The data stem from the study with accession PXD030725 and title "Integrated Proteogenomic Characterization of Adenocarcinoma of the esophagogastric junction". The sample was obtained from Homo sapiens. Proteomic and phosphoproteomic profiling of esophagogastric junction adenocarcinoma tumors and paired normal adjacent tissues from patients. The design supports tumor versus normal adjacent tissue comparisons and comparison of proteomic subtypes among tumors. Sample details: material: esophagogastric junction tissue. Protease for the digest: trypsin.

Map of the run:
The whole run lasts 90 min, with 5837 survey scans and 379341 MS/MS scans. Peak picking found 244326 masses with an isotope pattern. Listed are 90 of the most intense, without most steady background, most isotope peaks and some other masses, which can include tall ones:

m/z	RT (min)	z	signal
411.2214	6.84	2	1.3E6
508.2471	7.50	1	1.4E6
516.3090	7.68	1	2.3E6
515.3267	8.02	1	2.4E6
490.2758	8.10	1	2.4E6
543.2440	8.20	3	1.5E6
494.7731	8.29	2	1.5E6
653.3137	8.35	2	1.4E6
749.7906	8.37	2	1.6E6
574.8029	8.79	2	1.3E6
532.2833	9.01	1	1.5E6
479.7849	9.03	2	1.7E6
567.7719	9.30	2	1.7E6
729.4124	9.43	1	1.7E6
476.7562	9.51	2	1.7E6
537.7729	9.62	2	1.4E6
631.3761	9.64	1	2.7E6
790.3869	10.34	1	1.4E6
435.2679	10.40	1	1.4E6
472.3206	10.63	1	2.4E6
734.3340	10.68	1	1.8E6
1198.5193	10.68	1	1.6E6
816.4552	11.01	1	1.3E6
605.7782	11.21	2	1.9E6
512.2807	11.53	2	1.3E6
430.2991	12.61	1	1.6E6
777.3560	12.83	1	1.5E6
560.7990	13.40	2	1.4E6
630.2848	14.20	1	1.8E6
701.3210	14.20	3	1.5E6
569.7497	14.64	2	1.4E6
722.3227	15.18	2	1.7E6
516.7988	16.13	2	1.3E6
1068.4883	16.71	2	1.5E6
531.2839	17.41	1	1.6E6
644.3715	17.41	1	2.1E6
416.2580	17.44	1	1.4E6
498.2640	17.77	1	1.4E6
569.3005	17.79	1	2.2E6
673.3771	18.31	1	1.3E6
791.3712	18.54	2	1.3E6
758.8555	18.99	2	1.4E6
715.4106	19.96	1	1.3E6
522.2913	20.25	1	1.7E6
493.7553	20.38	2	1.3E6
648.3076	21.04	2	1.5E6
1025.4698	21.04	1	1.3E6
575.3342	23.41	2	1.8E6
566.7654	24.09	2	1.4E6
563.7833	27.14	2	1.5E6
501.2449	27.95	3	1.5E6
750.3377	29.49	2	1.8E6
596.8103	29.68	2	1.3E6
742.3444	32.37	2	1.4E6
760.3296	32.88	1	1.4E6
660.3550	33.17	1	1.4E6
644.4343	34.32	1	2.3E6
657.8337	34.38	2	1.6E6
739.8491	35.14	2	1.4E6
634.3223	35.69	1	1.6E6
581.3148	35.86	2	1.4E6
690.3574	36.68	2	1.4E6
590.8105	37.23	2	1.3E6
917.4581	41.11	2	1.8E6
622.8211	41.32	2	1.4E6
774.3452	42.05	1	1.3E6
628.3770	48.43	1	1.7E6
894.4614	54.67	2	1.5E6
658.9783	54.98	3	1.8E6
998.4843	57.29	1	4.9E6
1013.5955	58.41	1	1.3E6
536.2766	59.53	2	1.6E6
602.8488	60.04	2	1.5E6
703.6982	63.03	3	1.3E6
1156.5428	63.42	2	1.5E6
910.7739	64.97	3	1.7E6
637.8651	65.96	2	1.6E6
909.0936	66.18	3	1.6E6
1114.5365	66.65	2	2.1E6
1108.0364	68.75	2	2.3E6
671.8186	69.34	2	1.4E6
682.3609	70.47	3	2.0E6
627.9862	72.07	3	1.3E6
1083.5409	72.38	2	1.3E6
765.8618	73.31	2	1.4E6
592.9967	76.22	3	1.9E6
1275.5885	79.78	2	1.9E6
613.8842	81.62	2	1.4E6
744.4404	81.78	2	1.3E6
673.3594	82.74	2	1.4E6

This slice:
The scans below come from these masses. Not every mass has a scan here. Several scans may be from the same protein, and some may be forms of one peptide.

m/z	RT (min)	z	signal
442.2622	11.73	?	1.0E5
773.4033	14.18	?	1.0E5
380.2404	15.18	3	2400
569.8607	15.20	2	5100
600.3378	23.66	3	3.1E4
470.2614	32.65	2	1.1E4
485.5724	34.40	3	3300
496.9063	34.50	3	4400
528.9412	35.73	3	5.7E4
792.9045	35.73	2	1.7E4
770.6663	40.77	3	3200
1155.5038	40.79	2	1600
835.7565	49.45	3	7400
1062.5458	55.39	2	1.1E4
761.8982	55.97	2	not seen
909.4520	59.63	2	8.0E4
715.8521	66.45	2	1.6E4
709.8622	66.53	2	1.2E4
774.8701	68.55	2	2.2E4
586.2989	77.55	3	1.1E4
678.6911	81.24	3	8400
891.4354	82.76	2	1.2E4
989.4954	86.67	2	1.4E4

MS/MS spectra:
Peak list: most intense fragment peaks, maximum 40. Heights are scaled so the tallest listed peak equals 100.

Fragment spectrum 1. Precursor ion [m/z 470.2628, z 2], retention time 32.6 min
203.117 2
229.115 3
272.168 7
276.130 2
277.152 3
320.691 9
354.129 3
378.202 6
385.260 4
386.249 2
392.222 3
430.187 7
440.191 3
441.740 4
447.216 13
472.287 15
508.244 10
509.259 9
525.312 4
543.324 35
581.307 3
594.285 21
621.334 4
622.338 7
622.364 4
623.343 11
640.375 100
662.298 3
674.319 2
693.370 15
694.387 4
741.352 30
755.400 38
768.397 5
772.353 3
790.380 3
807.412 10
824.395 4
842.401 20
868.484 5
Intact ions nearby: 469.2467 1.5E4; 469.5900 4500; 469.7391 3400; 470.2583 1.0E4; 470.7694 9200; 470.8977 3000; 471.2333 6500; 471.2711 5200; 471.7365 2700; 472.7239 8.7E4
Proposed peptide: ALDPASLPR
Match confidence: 0.99
Explained peaks:
203.117 2 ?
229.115 3 internal LD
272.168 7 y2
276.130 2 ?
277.152 3 ?
320.691 9 y6^2
354.129 3 ?
378.202 6 y7^2
385.260 4 ?
386.249 2 ?
392.222 3 ?
430.187 7 ?
440.191 3 ?
441.740 4 ?
447.216 13 ?
472.287 15 y4
508.244 10 ?
509.259 9 ?
525.312 4 y5-H2O
543.324 35 y5
581.307 3 ?
594.285 21 ?
621.334 4 ?
622.338 7 ?
622.364 4 y6-H2O
623.343 11 y6-NH3
640.375 100 y6
662.298 3 ?
674.319 2 ?
693.370 15 ?
694.387 4 ?
741.352 30 ?
755.400 38 y7
768.397 5 ?
772.353 3 ?
790.380 3 ?
807.412 10 ?
824.395 4 ?
842.401 20 ?
868.484 5 y8

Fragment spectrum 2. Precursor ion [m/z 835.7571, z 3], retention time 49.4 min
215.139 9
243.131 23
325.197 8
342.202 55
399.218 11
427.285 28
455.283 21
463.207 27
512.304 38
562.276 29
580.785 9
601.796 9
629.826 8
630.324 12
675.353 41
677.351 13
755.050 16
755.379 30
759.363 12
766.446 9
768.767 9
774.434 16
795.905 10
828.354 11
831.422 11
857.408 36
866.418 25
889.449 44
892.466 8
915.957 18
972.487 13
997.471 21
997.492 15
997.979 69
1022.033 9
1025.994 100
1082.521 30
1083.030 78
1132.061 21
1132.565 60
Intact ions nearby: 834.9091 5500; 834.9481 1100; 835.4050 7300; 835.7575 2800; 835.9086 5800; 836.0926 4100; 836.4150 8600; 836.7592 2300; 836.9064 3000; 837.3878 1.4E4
Proposed peptide: LEVLGPGQAHGAQGSDVDVLVC[Carbamidomethyl]QR
Match confidence: 0.90
Explained peaks:
215.139 9 a2
243.131 23 b2
325.197 8 ?
342.202 55 b3
399.218 11 internal EVLG
427.285 28 a4
455.283 21 b4
463.207 27 y3
512.304 38 b5
562.276 29 y4
580.785 9 ?
601.796 9 ?
629.826 8 b13^2
630.324 12 b13^2 13C
675.353 41 y5
677.351 13 ?
755.050 16 ?
755.379 30 ?
759.363 12 b16^2
766.446 9 ?
768.767 9 ?
774.434 16 y6
795.905 10 ?
828.354 11 ?
831.422 11 ?
857.408 36 b18-H2O^2
866.418 25 b18^2
889.449 44 y7
892.466 8 ?
915.957 18 b19^2
972.487 13 b20^2
997.471 21 y19^2
997.492 15 ?
997.979 69 ?
1022.033 9 b21^2
1025.994 100 y20^2
1082.521 30 y21^2
1083.030 78 ?
1132.061 21 y22^2
1132.565 60 ?

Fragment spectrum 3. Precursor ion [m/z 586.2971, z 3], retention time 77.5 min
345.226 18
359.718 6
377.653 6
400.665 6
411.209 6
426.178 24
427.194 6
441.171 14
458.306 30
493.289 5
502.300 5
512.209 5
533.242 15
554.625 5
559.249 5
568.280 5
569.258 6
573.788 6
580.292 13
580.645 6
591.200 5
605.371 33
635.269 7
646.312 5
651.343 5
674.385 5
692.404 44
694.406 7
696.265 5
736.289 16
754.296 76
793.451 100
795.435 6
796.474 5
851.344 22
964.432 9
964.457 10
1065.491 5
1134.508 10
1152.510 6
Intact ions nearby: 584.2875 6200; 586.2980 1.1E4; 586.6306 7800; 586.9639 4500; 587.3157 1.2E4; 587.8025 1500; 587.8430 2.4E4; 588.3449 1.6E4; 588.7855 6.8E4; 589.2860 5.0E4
Proposed peptide: DTSHPTDPLTSFLGLR
Match confidence: 0.99
Explained peaks:
345.226 18 y3
359.718 6 ?
377.653 6 b7^2
400.665 6 ?
411.209 6 ?
426.178 24 b8^2
427.194 6 ?
441.171 14 b4
458.306 30 y4
493.289 5 y9-H2O^2
502.300 5 y9^2
512.209 5 ?
533.242 15 b10^2
554.625 5 ?
559.249 5 ?
568.280 5 ?
569.258 6 ?
573.788 6 ?
580.292 13 parent-H2O^3
580.645 6 ?
591.200 5 ?
605.371 33 y5
635.269 7 ?
646.312 5 ?
651.343 5 ?
674.385 5 ?
692.404 44 y6
694.406 7 ?
696.265 5 ?
736.289 16 b7-H2O
754.296 76 b7
793.451 100 y7
795.435 6 ?
796.474 5 ?
851.344 22 b8
964.432 9 b9
964.457 10 ?
1065.491 5 b10
1134.508 10 b11-H2O
1152.510 6 b11

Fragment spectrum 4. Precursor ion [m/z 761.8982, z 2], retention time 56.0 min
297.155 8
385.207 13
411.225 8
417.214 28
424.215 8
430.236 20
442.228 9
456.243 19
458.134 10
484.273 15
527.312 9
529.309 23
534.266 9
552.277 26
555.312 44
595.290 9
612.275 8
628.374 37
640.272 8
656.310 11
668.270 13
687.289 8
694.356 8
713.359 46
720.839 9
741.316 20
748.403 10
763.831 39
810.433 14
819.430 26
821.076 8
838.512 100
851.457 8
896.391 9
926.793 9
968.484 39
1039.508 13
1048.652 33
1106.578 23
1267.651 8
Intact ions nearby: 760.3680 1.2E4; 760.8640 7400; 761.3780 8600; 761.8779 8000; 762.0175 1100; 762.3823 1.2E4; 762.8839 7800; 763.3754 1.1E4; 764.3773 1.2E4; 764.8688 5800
Proposed peptide: LEVAAAPGTPAQPVAM
Match confidence: 0.90
Explained peaks:
297.155 8 internal PAQ
385.207 13 ?
411.225 8 ?
417.214 28 y4
424.215 8 internal PGTPA
430.236 20 ?
442.228 9 ?
456.243 19 ?
458.134 10 ?
484.273 15 b5
527.312 9 a6
529.309 23 ?
534.266 9 ?
552.277 26 internal PGTPAQ
555.312 44 b6
595.290 9 ?
612.275 8 ?
628.374 37 ?
640.272 8 ?
656.310 11 ?
668.270 13 ?
687.289 8 ?
694.356 8 ?
713.359 46 y7
720.839 9 ?
741.316 20 ?
748.403 10 ?
763.831 39 ?
810.433 14 b9
819.430 26 ?
821.076 8 ?
838.512 100 ?
851.457 8 ?
896.391 9 ?
926.793 9 ?
968.484 39 y10
1039.508 13 y11
1048.652 33 ?
1106.578 23 b12
1267.651 8 ?

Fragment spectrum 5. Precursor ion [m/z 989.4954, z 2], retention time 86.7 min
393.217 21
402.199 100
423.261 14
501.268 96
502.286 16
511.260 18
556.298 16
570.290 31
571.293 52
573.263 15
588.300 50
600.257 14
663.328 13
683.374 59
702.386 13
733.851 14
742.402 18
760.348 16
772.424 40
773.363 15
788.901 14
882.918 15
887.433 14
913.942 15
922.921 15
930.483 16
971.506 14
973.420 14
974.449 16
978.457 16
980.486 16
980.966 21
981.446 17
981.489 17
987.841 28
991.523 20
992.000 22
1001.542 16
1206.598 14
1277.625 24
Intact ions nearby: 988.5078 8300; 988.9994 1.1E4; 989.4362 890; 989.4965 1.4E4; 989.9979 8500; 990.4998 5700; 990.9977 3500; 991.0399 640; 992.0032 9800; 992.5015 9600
Proposed peptide: [Delta:H(2)C(2)]-VFEVSLADLQNDEVAFR
Match confidence: 0.40
Explained peaks:
393.217 21 y3
402.199 100 b3
423.261 14 ?
501.268 96 b4
502.286 16 ?
511.260 18 ?
556.298 16 ?
570.290 31 b5-H2O
571.293 52 ?
573.263 15 ?
588.300 50 b5
600.257 14 ?
663.328 13 ?
683.374 59 b6-H2O
702.386 13 ?
733.851 14 ?
742.402 18 ?
760.348 16 ?
772.424 40 b7
773.363 15 ?
788.901 14 y14^2
882.918 15 ?
887.433 14 ?
913.942 15 ?
922.921 15 ?
930.483 16 ?
971.506 14 ?
973.420 14 ?
974.449 16 ?
978.457 16 y8
980.486 16 parent-H2O^2
980.966 21 ?
981.446 17 ?
981.489 17 ?
987.841 28 ?
991.523 20 ?
992.000 22 ?
1001.542 16 ?
1206.598 14 ?
1277.625 24 y11

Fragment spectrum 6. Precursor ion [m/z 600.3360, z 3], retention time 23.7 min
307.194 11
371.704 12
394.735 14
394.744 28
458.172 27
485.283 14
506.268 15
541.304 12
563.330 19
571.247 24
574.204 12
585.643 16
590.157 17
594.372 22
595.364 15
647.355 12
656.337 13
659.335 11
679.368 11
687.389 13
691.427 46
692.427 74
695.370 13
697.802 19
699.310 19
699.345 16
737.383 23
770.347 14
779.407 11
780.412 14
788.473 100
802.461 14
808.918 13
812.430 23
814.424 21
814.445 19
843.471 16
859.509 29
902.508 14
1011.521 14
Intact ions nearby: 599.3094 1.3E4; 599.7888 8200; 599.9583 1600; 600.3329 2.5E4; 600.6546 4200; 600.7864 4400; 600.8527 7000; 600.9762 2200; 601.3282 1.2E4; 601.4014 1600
Proposed peptide: KLPAC[Carbamidomethyl]EIQAPPPRPPK
Match confidence: 0.99
Explained peaks:
307.194 11 ?
371.704 12 ?
394.735 14 ?
394.744 28 y7^2
458.172 27 internal PAC[Carbamidomethyl]E
485.283 14 ?
506.268 15 b9^2
541.304 12 ?
563.330 19 ?
571.247 24 ?
574.204 12 ?
585.643 16 ?
590.157 17 ?
594.372 22 y5
595.364 15 ?
647.355 12 ?
656.337 13 ?
659.335 11 ?
679.368 11 ?
687.389 13 ?
691.427 46 y6
692.427 74 ?
695.370 13 y12^2
697.802 19 ?
699.310 19 internal PAC[Carbamidomethyl]EIQ
699.345 16 b6
737.383 23 ?
770.347 14 ?
779.407 11 y14^2
780.412 14 ?
788.473 100 y7
802.461 14 ?
808.918 13 ?
812.430 23 b7
814.424 21 ?
814.445 19 ?
843.471 16 ?
859.509 29 y8
902.508 14 ?
1011.521 14 b9

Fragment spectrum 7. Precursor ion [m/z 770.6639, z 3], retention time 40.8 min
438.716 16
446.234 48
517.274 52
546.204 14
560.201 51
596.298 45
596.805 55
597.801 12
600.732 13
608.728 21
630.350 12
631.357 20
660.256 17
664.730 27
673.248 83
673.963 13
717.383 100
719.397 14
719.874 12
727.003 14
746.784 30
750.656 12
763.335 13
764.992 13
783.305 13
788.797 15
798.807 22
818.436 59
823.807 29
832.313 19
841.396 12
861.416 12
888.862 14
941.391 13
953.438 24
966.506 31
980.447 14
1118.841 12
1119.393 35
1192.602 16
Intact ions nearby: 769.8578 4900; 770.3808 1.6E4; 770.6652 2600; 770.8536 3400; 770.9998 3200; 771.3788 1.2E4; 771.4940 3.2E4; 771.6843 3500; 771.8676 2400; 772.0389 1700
Proposed peptide: DC[Carbamidomethyl]EGEREENPEFTSLAVGDR
Match confidence: 0.90
Explained peaks:
438.716 16 ?
446.234 48 y4
517.274 52 y5
546.204 14 ?
560.201 51 b9^2
596.298 45 y11^2
596.805 55 ?
597.801 12 ?
600.732 13 ?
608.728 21 b10^2
630.350 12 y6
631.357 20 ?
660.256 17 ?
664.730 27 b11-NH3^2
673.248 83 b11^2
673.963 13 ?
717.383 100 y7
719.397 14 ?
719.874 12 ?
727.003 14 ?
746.784 30 b12^2
750.656 12 ?
763.335 13 ?
764.992 13 parent-NH3^3
783.305 13 ?
788.797 15 b13-NH3^2
798.807 22 ?
818.436 59 y8
823.807 29 ?
832.313 19 b14-NH3^2
841.396 12 ?
861.416 12 ?
888.862 14 b15-NH3^2
941.391 13 ?
953.438 24 y17^2
966.506 31 ?
980.447 14 ?
1118.841 12 ?
1119.393 35 b9
1192.602 16 ?

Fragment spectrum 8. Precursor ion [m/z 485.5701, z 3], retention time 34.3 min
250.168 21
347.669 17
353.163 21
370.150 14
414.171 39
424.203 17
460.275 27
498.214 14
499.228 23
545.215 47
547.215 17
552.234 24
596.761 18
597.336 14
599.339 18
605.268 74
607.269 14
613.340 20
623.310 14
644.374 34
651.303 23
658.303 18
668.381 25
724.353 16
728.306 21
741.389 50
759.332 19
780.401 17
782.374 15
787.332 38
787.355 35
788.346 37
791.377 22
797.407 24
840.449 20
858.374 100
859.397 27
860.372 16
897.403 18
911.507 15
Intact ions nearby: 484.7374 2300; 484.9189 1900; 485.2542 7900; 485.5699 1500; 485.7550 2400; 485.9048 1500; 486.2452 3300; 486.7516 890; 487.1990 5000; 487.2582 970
Proposed peptide: WQT[Dehydrated]M[Oxidation]IEAHVDVK
Match confidence: 0.70
Lower-ranked matches: W[Oxidation]QT[Dehydrated]MIEAHVDVK 0.10
The site of the modification is ambiguous.
Explained peaks for the first candidate:
250.168 21 ?
347.669 17 ?
353.163 21 ?
370.150 14 ?
414.171 39 ?
424.203 17 ?
460.275 27 y4
498.214 14 ?
499.228 23 ?
545.215 47 b4
547.215 17 ?
552.234 24 ?
596.761 18 b10-NH3^2
597.336 14 y5
599.339 18 ?
605.268 74 b10^2
607.269 14 ?
613.340 20 ?
623.310 14 ?
644.374 34 ?
651.303 23 ?
658.303 18 b5
668.381 25 y6
724.353 16 ?
728.306 21 ?
741.389 50 ?
759.332 19 ?
780.401 17 y7-NH3
782.374 15 ?
787.332 38 ?
787.355 35 b6
788.346 37 ?
791.377 22 ?
797.407 24 y7
840.449 20 ?
858.374 100 b7
859.397 27 ?
860.372 16 ?
897.403 18 ?
911.507 15 ?

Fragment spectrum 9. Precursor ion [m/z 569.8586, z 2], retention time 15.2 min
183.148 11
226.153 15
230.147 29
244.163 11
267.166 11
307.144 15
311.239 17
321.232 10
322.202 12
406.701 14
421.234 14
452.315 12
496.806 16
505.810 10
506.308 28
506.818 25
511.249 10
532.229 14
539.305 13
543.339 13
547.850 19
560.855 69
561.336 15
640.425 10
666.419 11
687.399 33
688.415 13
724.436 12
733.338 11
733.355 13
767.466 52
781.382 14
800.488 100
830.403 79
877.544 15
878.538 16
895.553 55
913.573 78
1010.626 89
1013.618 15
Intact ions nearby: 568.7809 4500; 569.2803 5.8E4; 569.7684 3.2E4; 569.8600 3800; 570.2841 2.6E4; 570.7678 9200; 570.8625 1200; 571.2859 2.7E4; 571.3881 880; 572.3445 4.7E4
Proposed peptide: KPILDVTKPK
Match confidence: 0.99
Explained peaks:
183.148 11 ?
226.153 15 b2
230.147 29 internal TK
244.163 11 y2
267.166 11 ?
307.144 15 ?
311.239 17 a3
321.232 10 b3-H2O
322.202 12 ?
406.701 14 ?
421.234 14 ?
452.315 12 b4
496.806 16 b9^2
505.810 10 y9^2
506.308 28 ?
506.818 25 ?
511.249 10 ?
532.229 14 ?
539.305 13 ?
543.339 13 ?
547.850 19 ?
560.855 69 parent-H2O^2
561.336 15 parent-NH3^2
640.425 10 ?
666.419 11 b6
687.399 33 y6
688.415 13 ?
724.436 12 ?
733.338 11 ?
733.355 13 ?
767.466 52 b7
781.382 14 ?
800.488 100 y7
830.403 79 ?
877.544 15 b8-H2O
878.538 16 b8-NH3
895.553 55 b8
913.573 78 y8
1010.626 89 y9
1013.618 15 ?

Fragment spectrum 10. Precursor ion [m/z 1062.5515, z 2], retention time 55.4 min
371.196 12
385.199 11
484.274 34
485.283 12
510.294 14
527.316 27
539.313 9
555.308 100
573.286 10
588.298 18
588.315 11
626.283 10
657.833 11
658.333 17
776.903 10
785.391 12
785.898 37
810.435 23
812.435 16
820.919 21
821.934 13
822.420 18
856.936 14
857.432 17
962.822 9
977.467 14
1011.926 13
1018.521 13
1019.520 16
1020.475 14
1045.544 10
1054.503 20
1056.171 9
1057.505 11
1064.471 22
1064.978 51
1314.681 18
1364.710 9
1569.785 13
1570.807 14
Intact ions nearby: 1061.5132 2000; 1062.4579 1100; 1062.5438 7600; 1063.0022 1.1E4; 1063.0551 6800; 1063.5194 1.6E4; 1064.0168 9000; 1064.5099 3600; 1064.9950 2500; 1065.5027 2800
Compared with scan 4, the neutral mass is about 601.31 Da heavier. The peaks in common include scan 4's b5, b6 and b9. Moved by the same mass: scan 4's y4 to 1018.521 (y10 here), y7 to 1314.681 (y13 here), y10 to 1569.785 (y16 here).
Proposed peptide: LEVAAAPGTPAQPVAMSLSADK
Match confidence: 0.60
Explained peaks:
371.196 12 ?
385.199 11 ?
484.274 34 b5
485.283 12 ?
510.294 14 ?
527.316 27 a6
539.313 9 ?
555.308 100 b6
573.286 10 ?
588.298 18 ?
588.315 11 ?
626.283 10 ?
657.833 11 y13^2
658.333 17 y13^2 13C
776.903 10 y16-NH3^2
785.391 12 y16^2
785.898 37 ?
810.435 23 b9
812.435 16 ?
820.919 21 y17^2
821.934 13 ?
822.420 18 ?
856.936 14 ?
857.432 17 ?
962.822 9 ?
977.467 14 ?
1011.926 13 ?
1018.521 13 y10
1019.520 16 y10 13C
1020.475 14 ?
1045.544 10 ?
1054.503 20 ?
1056.171 9 ?
1057.505 11 ?
1064.471 22 ?
1064.978 51 ?
1314.681 18 y13
1364.710 9 ?
1569.785 13 y16
1570.807 14 ?

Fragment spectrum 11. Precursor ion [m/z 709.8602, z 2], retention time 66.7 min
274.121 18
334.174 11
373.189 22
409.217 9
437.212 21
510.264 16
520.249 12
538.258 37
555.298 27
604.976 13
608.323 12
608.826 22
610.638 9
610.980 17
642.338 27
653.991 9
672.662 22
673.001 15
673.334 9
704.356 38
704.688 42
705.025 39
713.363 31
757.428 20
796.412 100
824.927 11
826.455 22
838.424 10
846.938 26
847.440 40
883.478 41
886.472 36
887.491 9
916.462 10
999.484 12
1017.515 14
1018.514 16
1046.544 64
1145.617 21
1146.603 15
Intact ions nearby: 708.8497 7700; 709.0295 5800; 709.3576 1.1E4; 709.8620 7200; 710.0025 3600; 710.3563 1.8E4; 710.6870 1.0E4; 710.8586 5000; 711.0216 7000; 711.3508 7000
Proposed peptide: LC[Carbamidomethyl]VYGLASPPWR
Match confidence: 0.99
Explained peaks:
274.121 18 b2
334.174 11 internal YGL
373.189 22 b3
409.217 9 ?
437.212 21 ?
510.264 16 ?
520.249 12 ?
538.258 37 ?
555.298 27 y4
604.976 13 ?
608.323 12 ?
608.826 22 ?
610.638 9 ?
610.980 17 ?
642.338 27 y5
653.991 9 ?
672.662 22 ?
673.001 15 ?
673.334 9 ?
704.356 38 ?
704.688 42 ?
705.025 39 ?
713.363 31 y6
757.428 20 ?
796.412 100 ?
824.927 11 ?
826.455 22 y7
838.424 10 ?
846.938 26 ?
847.440 40 ?
883.478 41 y8
886.472 36 ?
887.491 9 ?
916.462 10 ?
999.484 12 ?
1017.515 14 ?
1018.514 16 ?
1046.544 64 y9
1145.617 21 y10
1146.603 15 ?

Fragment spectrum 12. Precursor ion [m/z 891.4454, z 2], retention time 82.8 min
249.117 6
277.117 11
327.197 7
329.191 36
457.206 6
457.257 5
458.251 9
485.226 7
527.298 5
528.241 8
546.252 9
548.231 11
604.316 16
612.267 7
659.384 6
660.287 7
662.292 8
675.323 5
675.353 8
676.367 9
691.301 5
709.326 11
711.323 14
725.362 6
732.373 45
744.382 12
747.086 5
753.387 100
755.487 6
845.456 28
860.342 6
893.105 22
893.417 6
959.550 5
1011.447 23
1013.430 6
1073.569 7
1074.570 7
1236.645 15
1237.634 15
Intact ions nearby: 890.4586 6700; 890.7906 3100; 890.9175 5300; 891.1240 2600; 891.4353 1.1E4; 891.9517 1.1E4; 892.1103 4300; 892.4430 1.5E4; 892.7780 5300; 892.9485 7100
Proposed peptide: EFPTAYDLLGAFQPGR
Match confidence: 0.99
Explained peaks:
249.117 6 ?
277.117 11 b2
327.197 7 ?
329.191 36 y3
457.206 6 b4-H2O
457.257 5 ?
458.251 9 ?
485.226 7 ?
527.298 5 ?
528.241 8 b5-H2O
546.252 9 b5
548.231 11 internal PTAYD
604.316 16 y5
612.267 7 ?
659.384 6 ?
660.287 7 ?
662.292 8 ?
675.323 5 ?
675.353 8 y6
676.367 9 ?
691.301 5 b6-H2O
709.326 11 ?
711.323 14 ?
725.362 6 ?
732.373 45 y7
744.382 12 y14-H2O^2
747.086 5 ?
753.387 100 y14^2
755.487 6 ?
845.456 28 y8
860.342 6 ?
893.105 22 ?
893.417 6 ?
959.550 5 ?
1011.447 23 ?
1013.430 6 ?
1073.569 7 y10
1074.570 7 y10 13C
1236.645 15 y11
1237.634 15 ?

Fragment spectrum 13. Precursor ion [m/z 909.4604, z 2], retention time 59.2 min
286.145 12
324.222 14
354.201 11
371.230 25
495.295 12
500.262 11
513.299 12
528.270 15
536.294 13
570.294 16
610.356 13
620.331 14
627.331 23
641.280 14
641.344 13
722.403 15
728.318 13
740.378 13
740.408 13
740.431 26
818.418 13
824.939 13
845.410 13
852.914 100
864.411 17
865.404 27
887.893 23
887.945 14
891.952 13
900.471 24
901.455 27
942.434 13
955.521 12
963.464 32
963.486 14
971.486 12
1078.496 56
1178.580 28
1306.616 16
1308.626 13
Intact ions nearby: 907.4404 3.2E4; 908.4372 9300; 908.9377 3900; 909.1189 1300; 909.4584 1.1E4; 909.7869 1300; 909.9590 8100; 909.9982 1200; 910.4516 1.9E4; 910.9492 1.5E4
Proposed peptide: IPSTLEVDVEDVTASSR
Match confidence: 0.90
Explained peaks:
286.145 12 ?
324.222 14 ?
354.201 11 ?
371.230 25 ?
495.295 12 ?
500.262 11 ?
513.299 12 ?
528.270 15 ?
536.294 13 ?
570.294 16 ?
610.356 13 ?
620.331 14 y6
627.331 23 internal PSTLEV
641.280 14 ?
641.344 13 b6
722.403 15 b7-H2O
728.318 13 ?
740.378 13 ?
740.408 13 b7
740.431 26 ?
818.418 13 ?
824.939 13 ?
845.410 13 ?
852.914 100 y16^2
864.411 17 y8
865.404 27 ?
887.893 23 ?
887.945 14 ?
891.952 13 ?
900.471 24 parent-H2O^2
901.455 27 ?
942.434 13 ?
955.521 12 ?
963.464 32 y9
963.486 14 ?
971.486 12 ?
1078.496 56 y10
1178.580 28 ?
1306.616 16 y12
1308.626 13 ?

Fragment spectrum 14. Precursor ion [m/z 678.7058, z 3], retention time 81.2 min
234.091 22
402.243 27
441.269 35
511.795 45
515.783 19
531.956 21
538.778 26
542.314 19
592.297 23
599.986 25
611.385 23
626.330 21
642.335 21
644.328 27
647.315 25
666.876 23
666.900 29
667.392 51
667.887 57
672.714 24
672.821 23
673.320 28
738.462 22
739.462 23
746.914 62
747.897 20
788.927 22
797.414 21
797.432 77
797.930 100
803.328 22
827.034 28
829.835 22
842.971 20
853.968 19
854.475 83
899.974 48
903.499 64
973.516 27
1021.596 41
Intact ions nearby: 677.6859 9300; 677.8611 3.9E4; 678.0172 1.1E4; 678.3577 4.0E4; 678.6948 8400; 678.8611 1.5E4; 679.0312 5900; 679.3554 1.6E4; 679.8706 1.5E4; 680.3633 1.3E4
Proposed peptide: DLVLTC[Carbamidomethyl]PTLPWHSLILR
Match confidence: 0.90
Explained peaks:
234.091 22 ?
402.243 27 ?
441.269 35 b4
511.795 45 ?
515.783 19 ?
531.956 21 ?
538.778 26 ?
542.314 19 b5
592.297 23 ?
599.986 25 ?
611.385 23 ?
626.330 21 ?
642.335 21 ?
644.328 27 ?
647.315 25 ?
666.876 23 ?
666.900 29 y11^2
667.392 51 ?
667.887 57 ?
672.714 24 parent-H2O^3
672.821 23 ?
673.320 28 ?
738.462 22 y6
739.462 23 ?
746.914 62 y12^2
747.897 20 ?
788.927 22 y13-NH3^2
797.414 21 ?
797.432 77 y13^2
797.930 100 y13^2 13C
803.328 22 ?
827.034 28 ?
829.835 22 ?
842.971 20 ?
853.968 19 y14^2
854.475 83 ?
899.974 48 ?
903.499 64 y15^2
973.516 27 ?
1021.596 41 y8

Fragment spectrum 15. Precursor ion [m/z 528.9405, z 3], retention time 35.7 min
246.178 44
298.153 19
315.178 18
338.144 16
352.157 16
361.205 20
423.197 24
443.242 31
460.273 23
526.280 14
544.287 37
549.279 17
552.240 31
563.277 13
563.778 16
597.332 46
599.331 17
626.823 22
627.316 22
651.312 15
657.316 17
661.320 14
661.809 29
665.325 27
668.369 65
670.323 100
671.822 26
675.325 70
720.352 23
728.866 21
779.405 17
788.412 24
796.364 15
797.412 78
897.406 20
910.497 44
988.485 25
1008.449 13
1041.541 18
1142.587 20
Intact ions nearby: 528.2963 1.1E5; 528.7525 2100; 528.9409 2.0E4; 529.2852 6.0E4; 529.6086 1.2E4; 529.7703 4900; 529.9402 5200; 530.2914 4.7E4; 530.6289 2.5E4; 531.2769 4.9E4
Proposed peptide: KWQTMIEAHVDVK
Match confidence: 0.99
Explained peaks:
246.178 44 y2
298.153 19 b2-NH3
315.178 18 b2
338.144 16 internal EAH
352.157 16 ?
361.205 20 y3
423.197 24 internal AHVD
443.242 31 b3
460.273 23 y4
526.280 14 b4-H2O
544.287 37 b4
549.279 17 ?
552.240 31 ?
563.277 13 b9^2
563.778 16 b9^2 13C
597.332 46 y5
599.331 17 ?
626.823 22 y11-H2O^2
627.316 22 y11-NH3^2
651.312 15 ?
657.316 17 b5-H2O
661.320 14 b11-H2O^2
661.809 29 b11-NH3^2
665.325 27 ?
668.369 65 y6
670.323 100 b11^2
671.822 26 ?
675.325 70 b5
720.352 23 y12-NH3^2
728.866 21 y12^2
779.405 17 y7-H2O
788.412 24 b6
796.364 15 ?
797.412 78 y7
897.406 20 ?
910.497 44 y8
988.485 25 b8
1008.449 13 ?
1041.541 18 y9
1142.587 20 y10

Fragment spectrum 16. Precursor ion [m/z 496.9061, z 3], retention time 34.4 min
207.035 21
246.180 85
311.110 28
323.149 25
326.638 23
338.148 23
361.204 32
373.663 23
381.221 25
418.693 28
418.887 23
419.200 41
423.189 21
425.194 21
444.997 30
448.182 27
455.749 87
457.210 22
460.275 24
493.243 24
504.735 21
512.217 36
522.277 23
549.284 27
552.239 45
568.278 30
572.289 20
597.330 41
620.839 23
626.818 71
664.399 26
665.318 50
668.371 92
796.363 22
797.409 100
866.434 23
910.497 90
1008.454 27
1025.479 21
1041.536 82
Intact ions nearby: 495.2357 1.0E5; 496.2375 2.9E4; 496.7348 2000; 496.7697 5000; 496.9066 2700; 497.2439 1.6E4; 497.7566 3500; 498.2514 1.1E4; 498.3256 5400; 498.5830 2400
Against scan 15, this peptide measures about 96.10 Da lighter. Shared peaks include that scan's y2, y3, y4, y5, y6, y7, y8 and y9. Shifted by that mass: scan 15's b4 to 448.182 (b3 here).
Proposed peptide: W[Dioxidation]QTMIEAHVDVK
Match confidence: 0.85
Explained peaks:
207.035 21 ?
246.180 85 y2
311.110 28 ?
323.149 25 ?
326.638 23 ?
338.148 23 ?
361.204 32 y3
373.663 23 ?
381.221 25 ?
418.693 28 ?
418.887 23 ?
419.200 41 ?
423.189 21 ?
425.194 21 ?
444.997 30 ?
448.182 27 b3
455.749 87 y8^2
457.210 22 ?
460.275 24 y4
493.243 24 ?
504.735 21 ?
512.217 36 ?
522.277 23 ?
549.284 27 ?
552.239 45 ?
568.278 30 ?
572.289 20 ?
597.330 41 y5
620.839 23 ?
626.818 71 y11-H2O^2
664.399 26 ?
665.318 50 ?
668.371 92 y6
796.363 22 ?
797.409 100 y7
866.434 23 ?
910.497 90 y8
1008.454 27 ?
1025.479 21 ?
1041.536 82 y9

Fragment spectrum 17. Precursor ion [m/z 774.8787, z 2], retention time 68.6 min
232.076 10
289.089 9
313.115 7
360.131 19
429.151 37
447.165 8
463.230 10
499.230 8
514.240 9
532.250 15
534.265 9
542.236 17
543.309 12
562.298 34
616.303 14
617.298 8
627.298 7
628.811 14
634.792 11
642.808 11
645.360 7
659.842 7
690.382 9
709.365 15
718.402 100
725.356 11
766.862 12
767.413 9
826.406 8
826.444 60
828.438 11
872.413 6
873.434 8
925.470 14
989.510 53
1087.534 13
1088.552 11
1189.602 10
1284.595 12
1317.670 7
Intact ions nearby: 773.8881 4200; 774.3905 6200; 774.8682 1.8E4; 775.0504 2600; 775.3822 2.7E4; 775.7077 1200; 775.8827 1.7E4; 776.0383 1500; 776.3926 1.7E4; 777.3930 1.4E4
Proposed peptide: AC[Carbamidomethyl]QSIYPLHDVFV
Match confidence: 0.99
Explained peaks:
232.076 10 b2
289.089 9 ?
313.115 7 ?
360.131 19 b3
429.151 37 b4-H2O
447.165 8 b4
463.230 10 internal PLHD
499.230 8 internal HDVF
514.240 9 ?
532.250 15 ?
534.265 9 ?
542.236 17 b5-H2O
543.309 12 ?
562.298 34 internal PLHDV
616.303 14 y5
617.298 8 ?
627.298 7 ?
628.811 14 ?
634.792 11 ?
642.808 11 b11^2
645.360 7 ?
659.842 7 ?
690.382 9 ?
709.365 15 internal PLHDVF
718.402 100 ?
725.356 11 ?
766.862 12 ?
767.413 9 ?
826.406 8 ?
826.444 60 y7
828.438 11 ?
872.413 6 ?
873.434 8 ?
925.470 14 ?
989.510 53 y8
1087.534 13 ?
1088.552 11 ?
1189.602 10 y10
1284.595 12 b11
1317.670 7 y11

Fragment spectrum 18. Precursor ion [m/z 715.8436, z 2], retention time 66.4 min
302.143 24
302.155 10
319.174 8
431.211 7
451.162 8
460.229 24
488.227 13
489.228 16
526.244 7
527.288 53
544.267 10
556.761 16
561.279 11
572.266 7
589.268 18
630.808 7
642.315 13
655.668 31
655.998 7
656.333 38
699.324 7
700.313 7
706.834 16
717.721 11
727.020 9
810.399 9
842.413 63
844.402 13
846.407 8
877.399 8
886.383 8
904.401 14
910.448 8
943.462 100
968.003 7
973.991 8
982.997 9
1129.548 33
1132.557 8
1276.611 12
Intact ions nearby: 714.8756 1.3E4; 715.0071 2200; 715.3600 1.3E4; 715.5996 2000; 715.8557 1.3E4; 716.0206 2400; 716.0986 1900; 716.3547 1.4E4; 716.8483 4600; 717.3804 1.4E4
Proposed peptide: GPFWTWEPSAPR
Match confidence: 0.99
Explained peaks:
302.143 24 ?
302.155 10 b3
319.174 8 ?
431.211 7 ?
451.162 8 ?
460.229 24 ?
488.227 13 b4
489.228 16 ?
526.244 7 ?
527.288 53 y5
544.267 10 ?
556.761 16 y9-NH3^2
561.279 11 a5
572.266 7 ?
589.268 18 b5
630.808 7 ?
642.315 13 ?
655.668 31 ?
655.998 7 ?
656.333 38 y6
699.324 7 ?
700.313 7 ?
706.834 16 parent-H2O^2
717.721 11 ?
727.020 9 ?
810.399 9 ?
842.413 63 y7
844.402 13 ?
846.407 8 ?
877.399 8 ?
886.383 8 b7-H2O
904.401 14 b7
910.448 8 ?
943.462 100 y8
968.003 7 ?
973.991 8 ?
982.997 9 ?
1129.548 33 y9
1132.557 8 ?
1276.611 12 y10

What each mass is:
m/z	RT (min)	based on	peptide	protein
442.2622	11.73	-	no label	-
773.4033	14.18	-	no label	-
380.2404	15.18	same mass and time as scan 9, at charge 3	KPILDVTKPK	LZTFL1
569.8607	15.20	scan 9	KPILDVTKPK	LZTFL1
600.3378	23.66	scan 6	KLPAC[Carbamidomethyl]EIQAPPPRPPK	THEMIS2
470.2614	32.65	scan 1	ALDPASLPR	THEMIS2
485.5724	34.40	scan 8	WQT[Dehydrated]M[Oxidation]IEAHVDVK (site uncertain)	RPS3A
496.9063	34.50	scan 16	W[Dioxidation]QTMIEAHVDVK	RPS3A
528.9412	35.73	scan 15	KWQTMIEAHVDVK	RPS3A
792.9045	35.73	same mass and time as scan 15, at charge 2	KWQTMIEAHVDVK	RPS3A
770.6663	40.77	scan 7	DC[Carbamidomethyl]EGEREENPEFTSLAVGDR	THEMIS2
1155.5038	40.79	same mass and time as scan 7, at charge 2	DC[Carbamidomethyl]EGEREENPEFTSLAVGDR	THEMIS2
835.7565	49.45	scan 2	LEVLGPGQAHGAQGSDVDVLVC[Carbamidomethyl]QR	THEMIS2
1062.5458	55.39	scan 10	LEVAAAPGTPAQPVAMSLSADK (uncertain)	COMMD4, if the peptide is right
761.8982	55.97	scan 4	LEVAAAPGTPAQPVAM	COMMD4
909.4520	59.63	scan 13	IPSTLEVDVEDVTASSR	THEMIS2
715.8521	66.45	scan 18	GPFWTWEPSAPR	THEMIS2
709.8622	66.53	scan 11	LC[Carbamidomethyl]VYGLASPPWR	THEMIS2
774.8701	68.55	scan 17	AC[Carbamidomethyl]QSIYPLHDVFV	RPS3A
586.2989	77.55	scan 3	DTSHPTDPLTSFLGLR	THEMIS2
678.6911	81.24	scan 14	DLVLTC[Carbamidomethyl]PTLPWHSLILR	THEMIS2
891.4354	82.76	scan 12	EFPTAYDLLGAFQPGR	THEMIS2
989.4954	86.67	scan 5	[Delta:H(2)C(2)]-VFEVSLADLQNDEVAFR (only a guess)	RPS3A, if the peptide is right

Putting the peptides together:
- Scans 1, 2, 3, 6, 7, 11, 12, 13, 14 and 18: 10 peptides of Protein THEMIS2 (THEMIS2, Q5TEJ8). These scans cover residues 12-20, 165-176, 189-205, 223-239, 289-300, 330-345, 354-397, 461-476 and 541-556 of its 643 residues.
- Scans 8, 15, 16 and 17: 3 peptides of Small ribosomal subunit protein eS1 (RPS3A, P61247). These scans cover residues 116-128 and 200-212 of its 264 residues. Scan 5 may belong here too.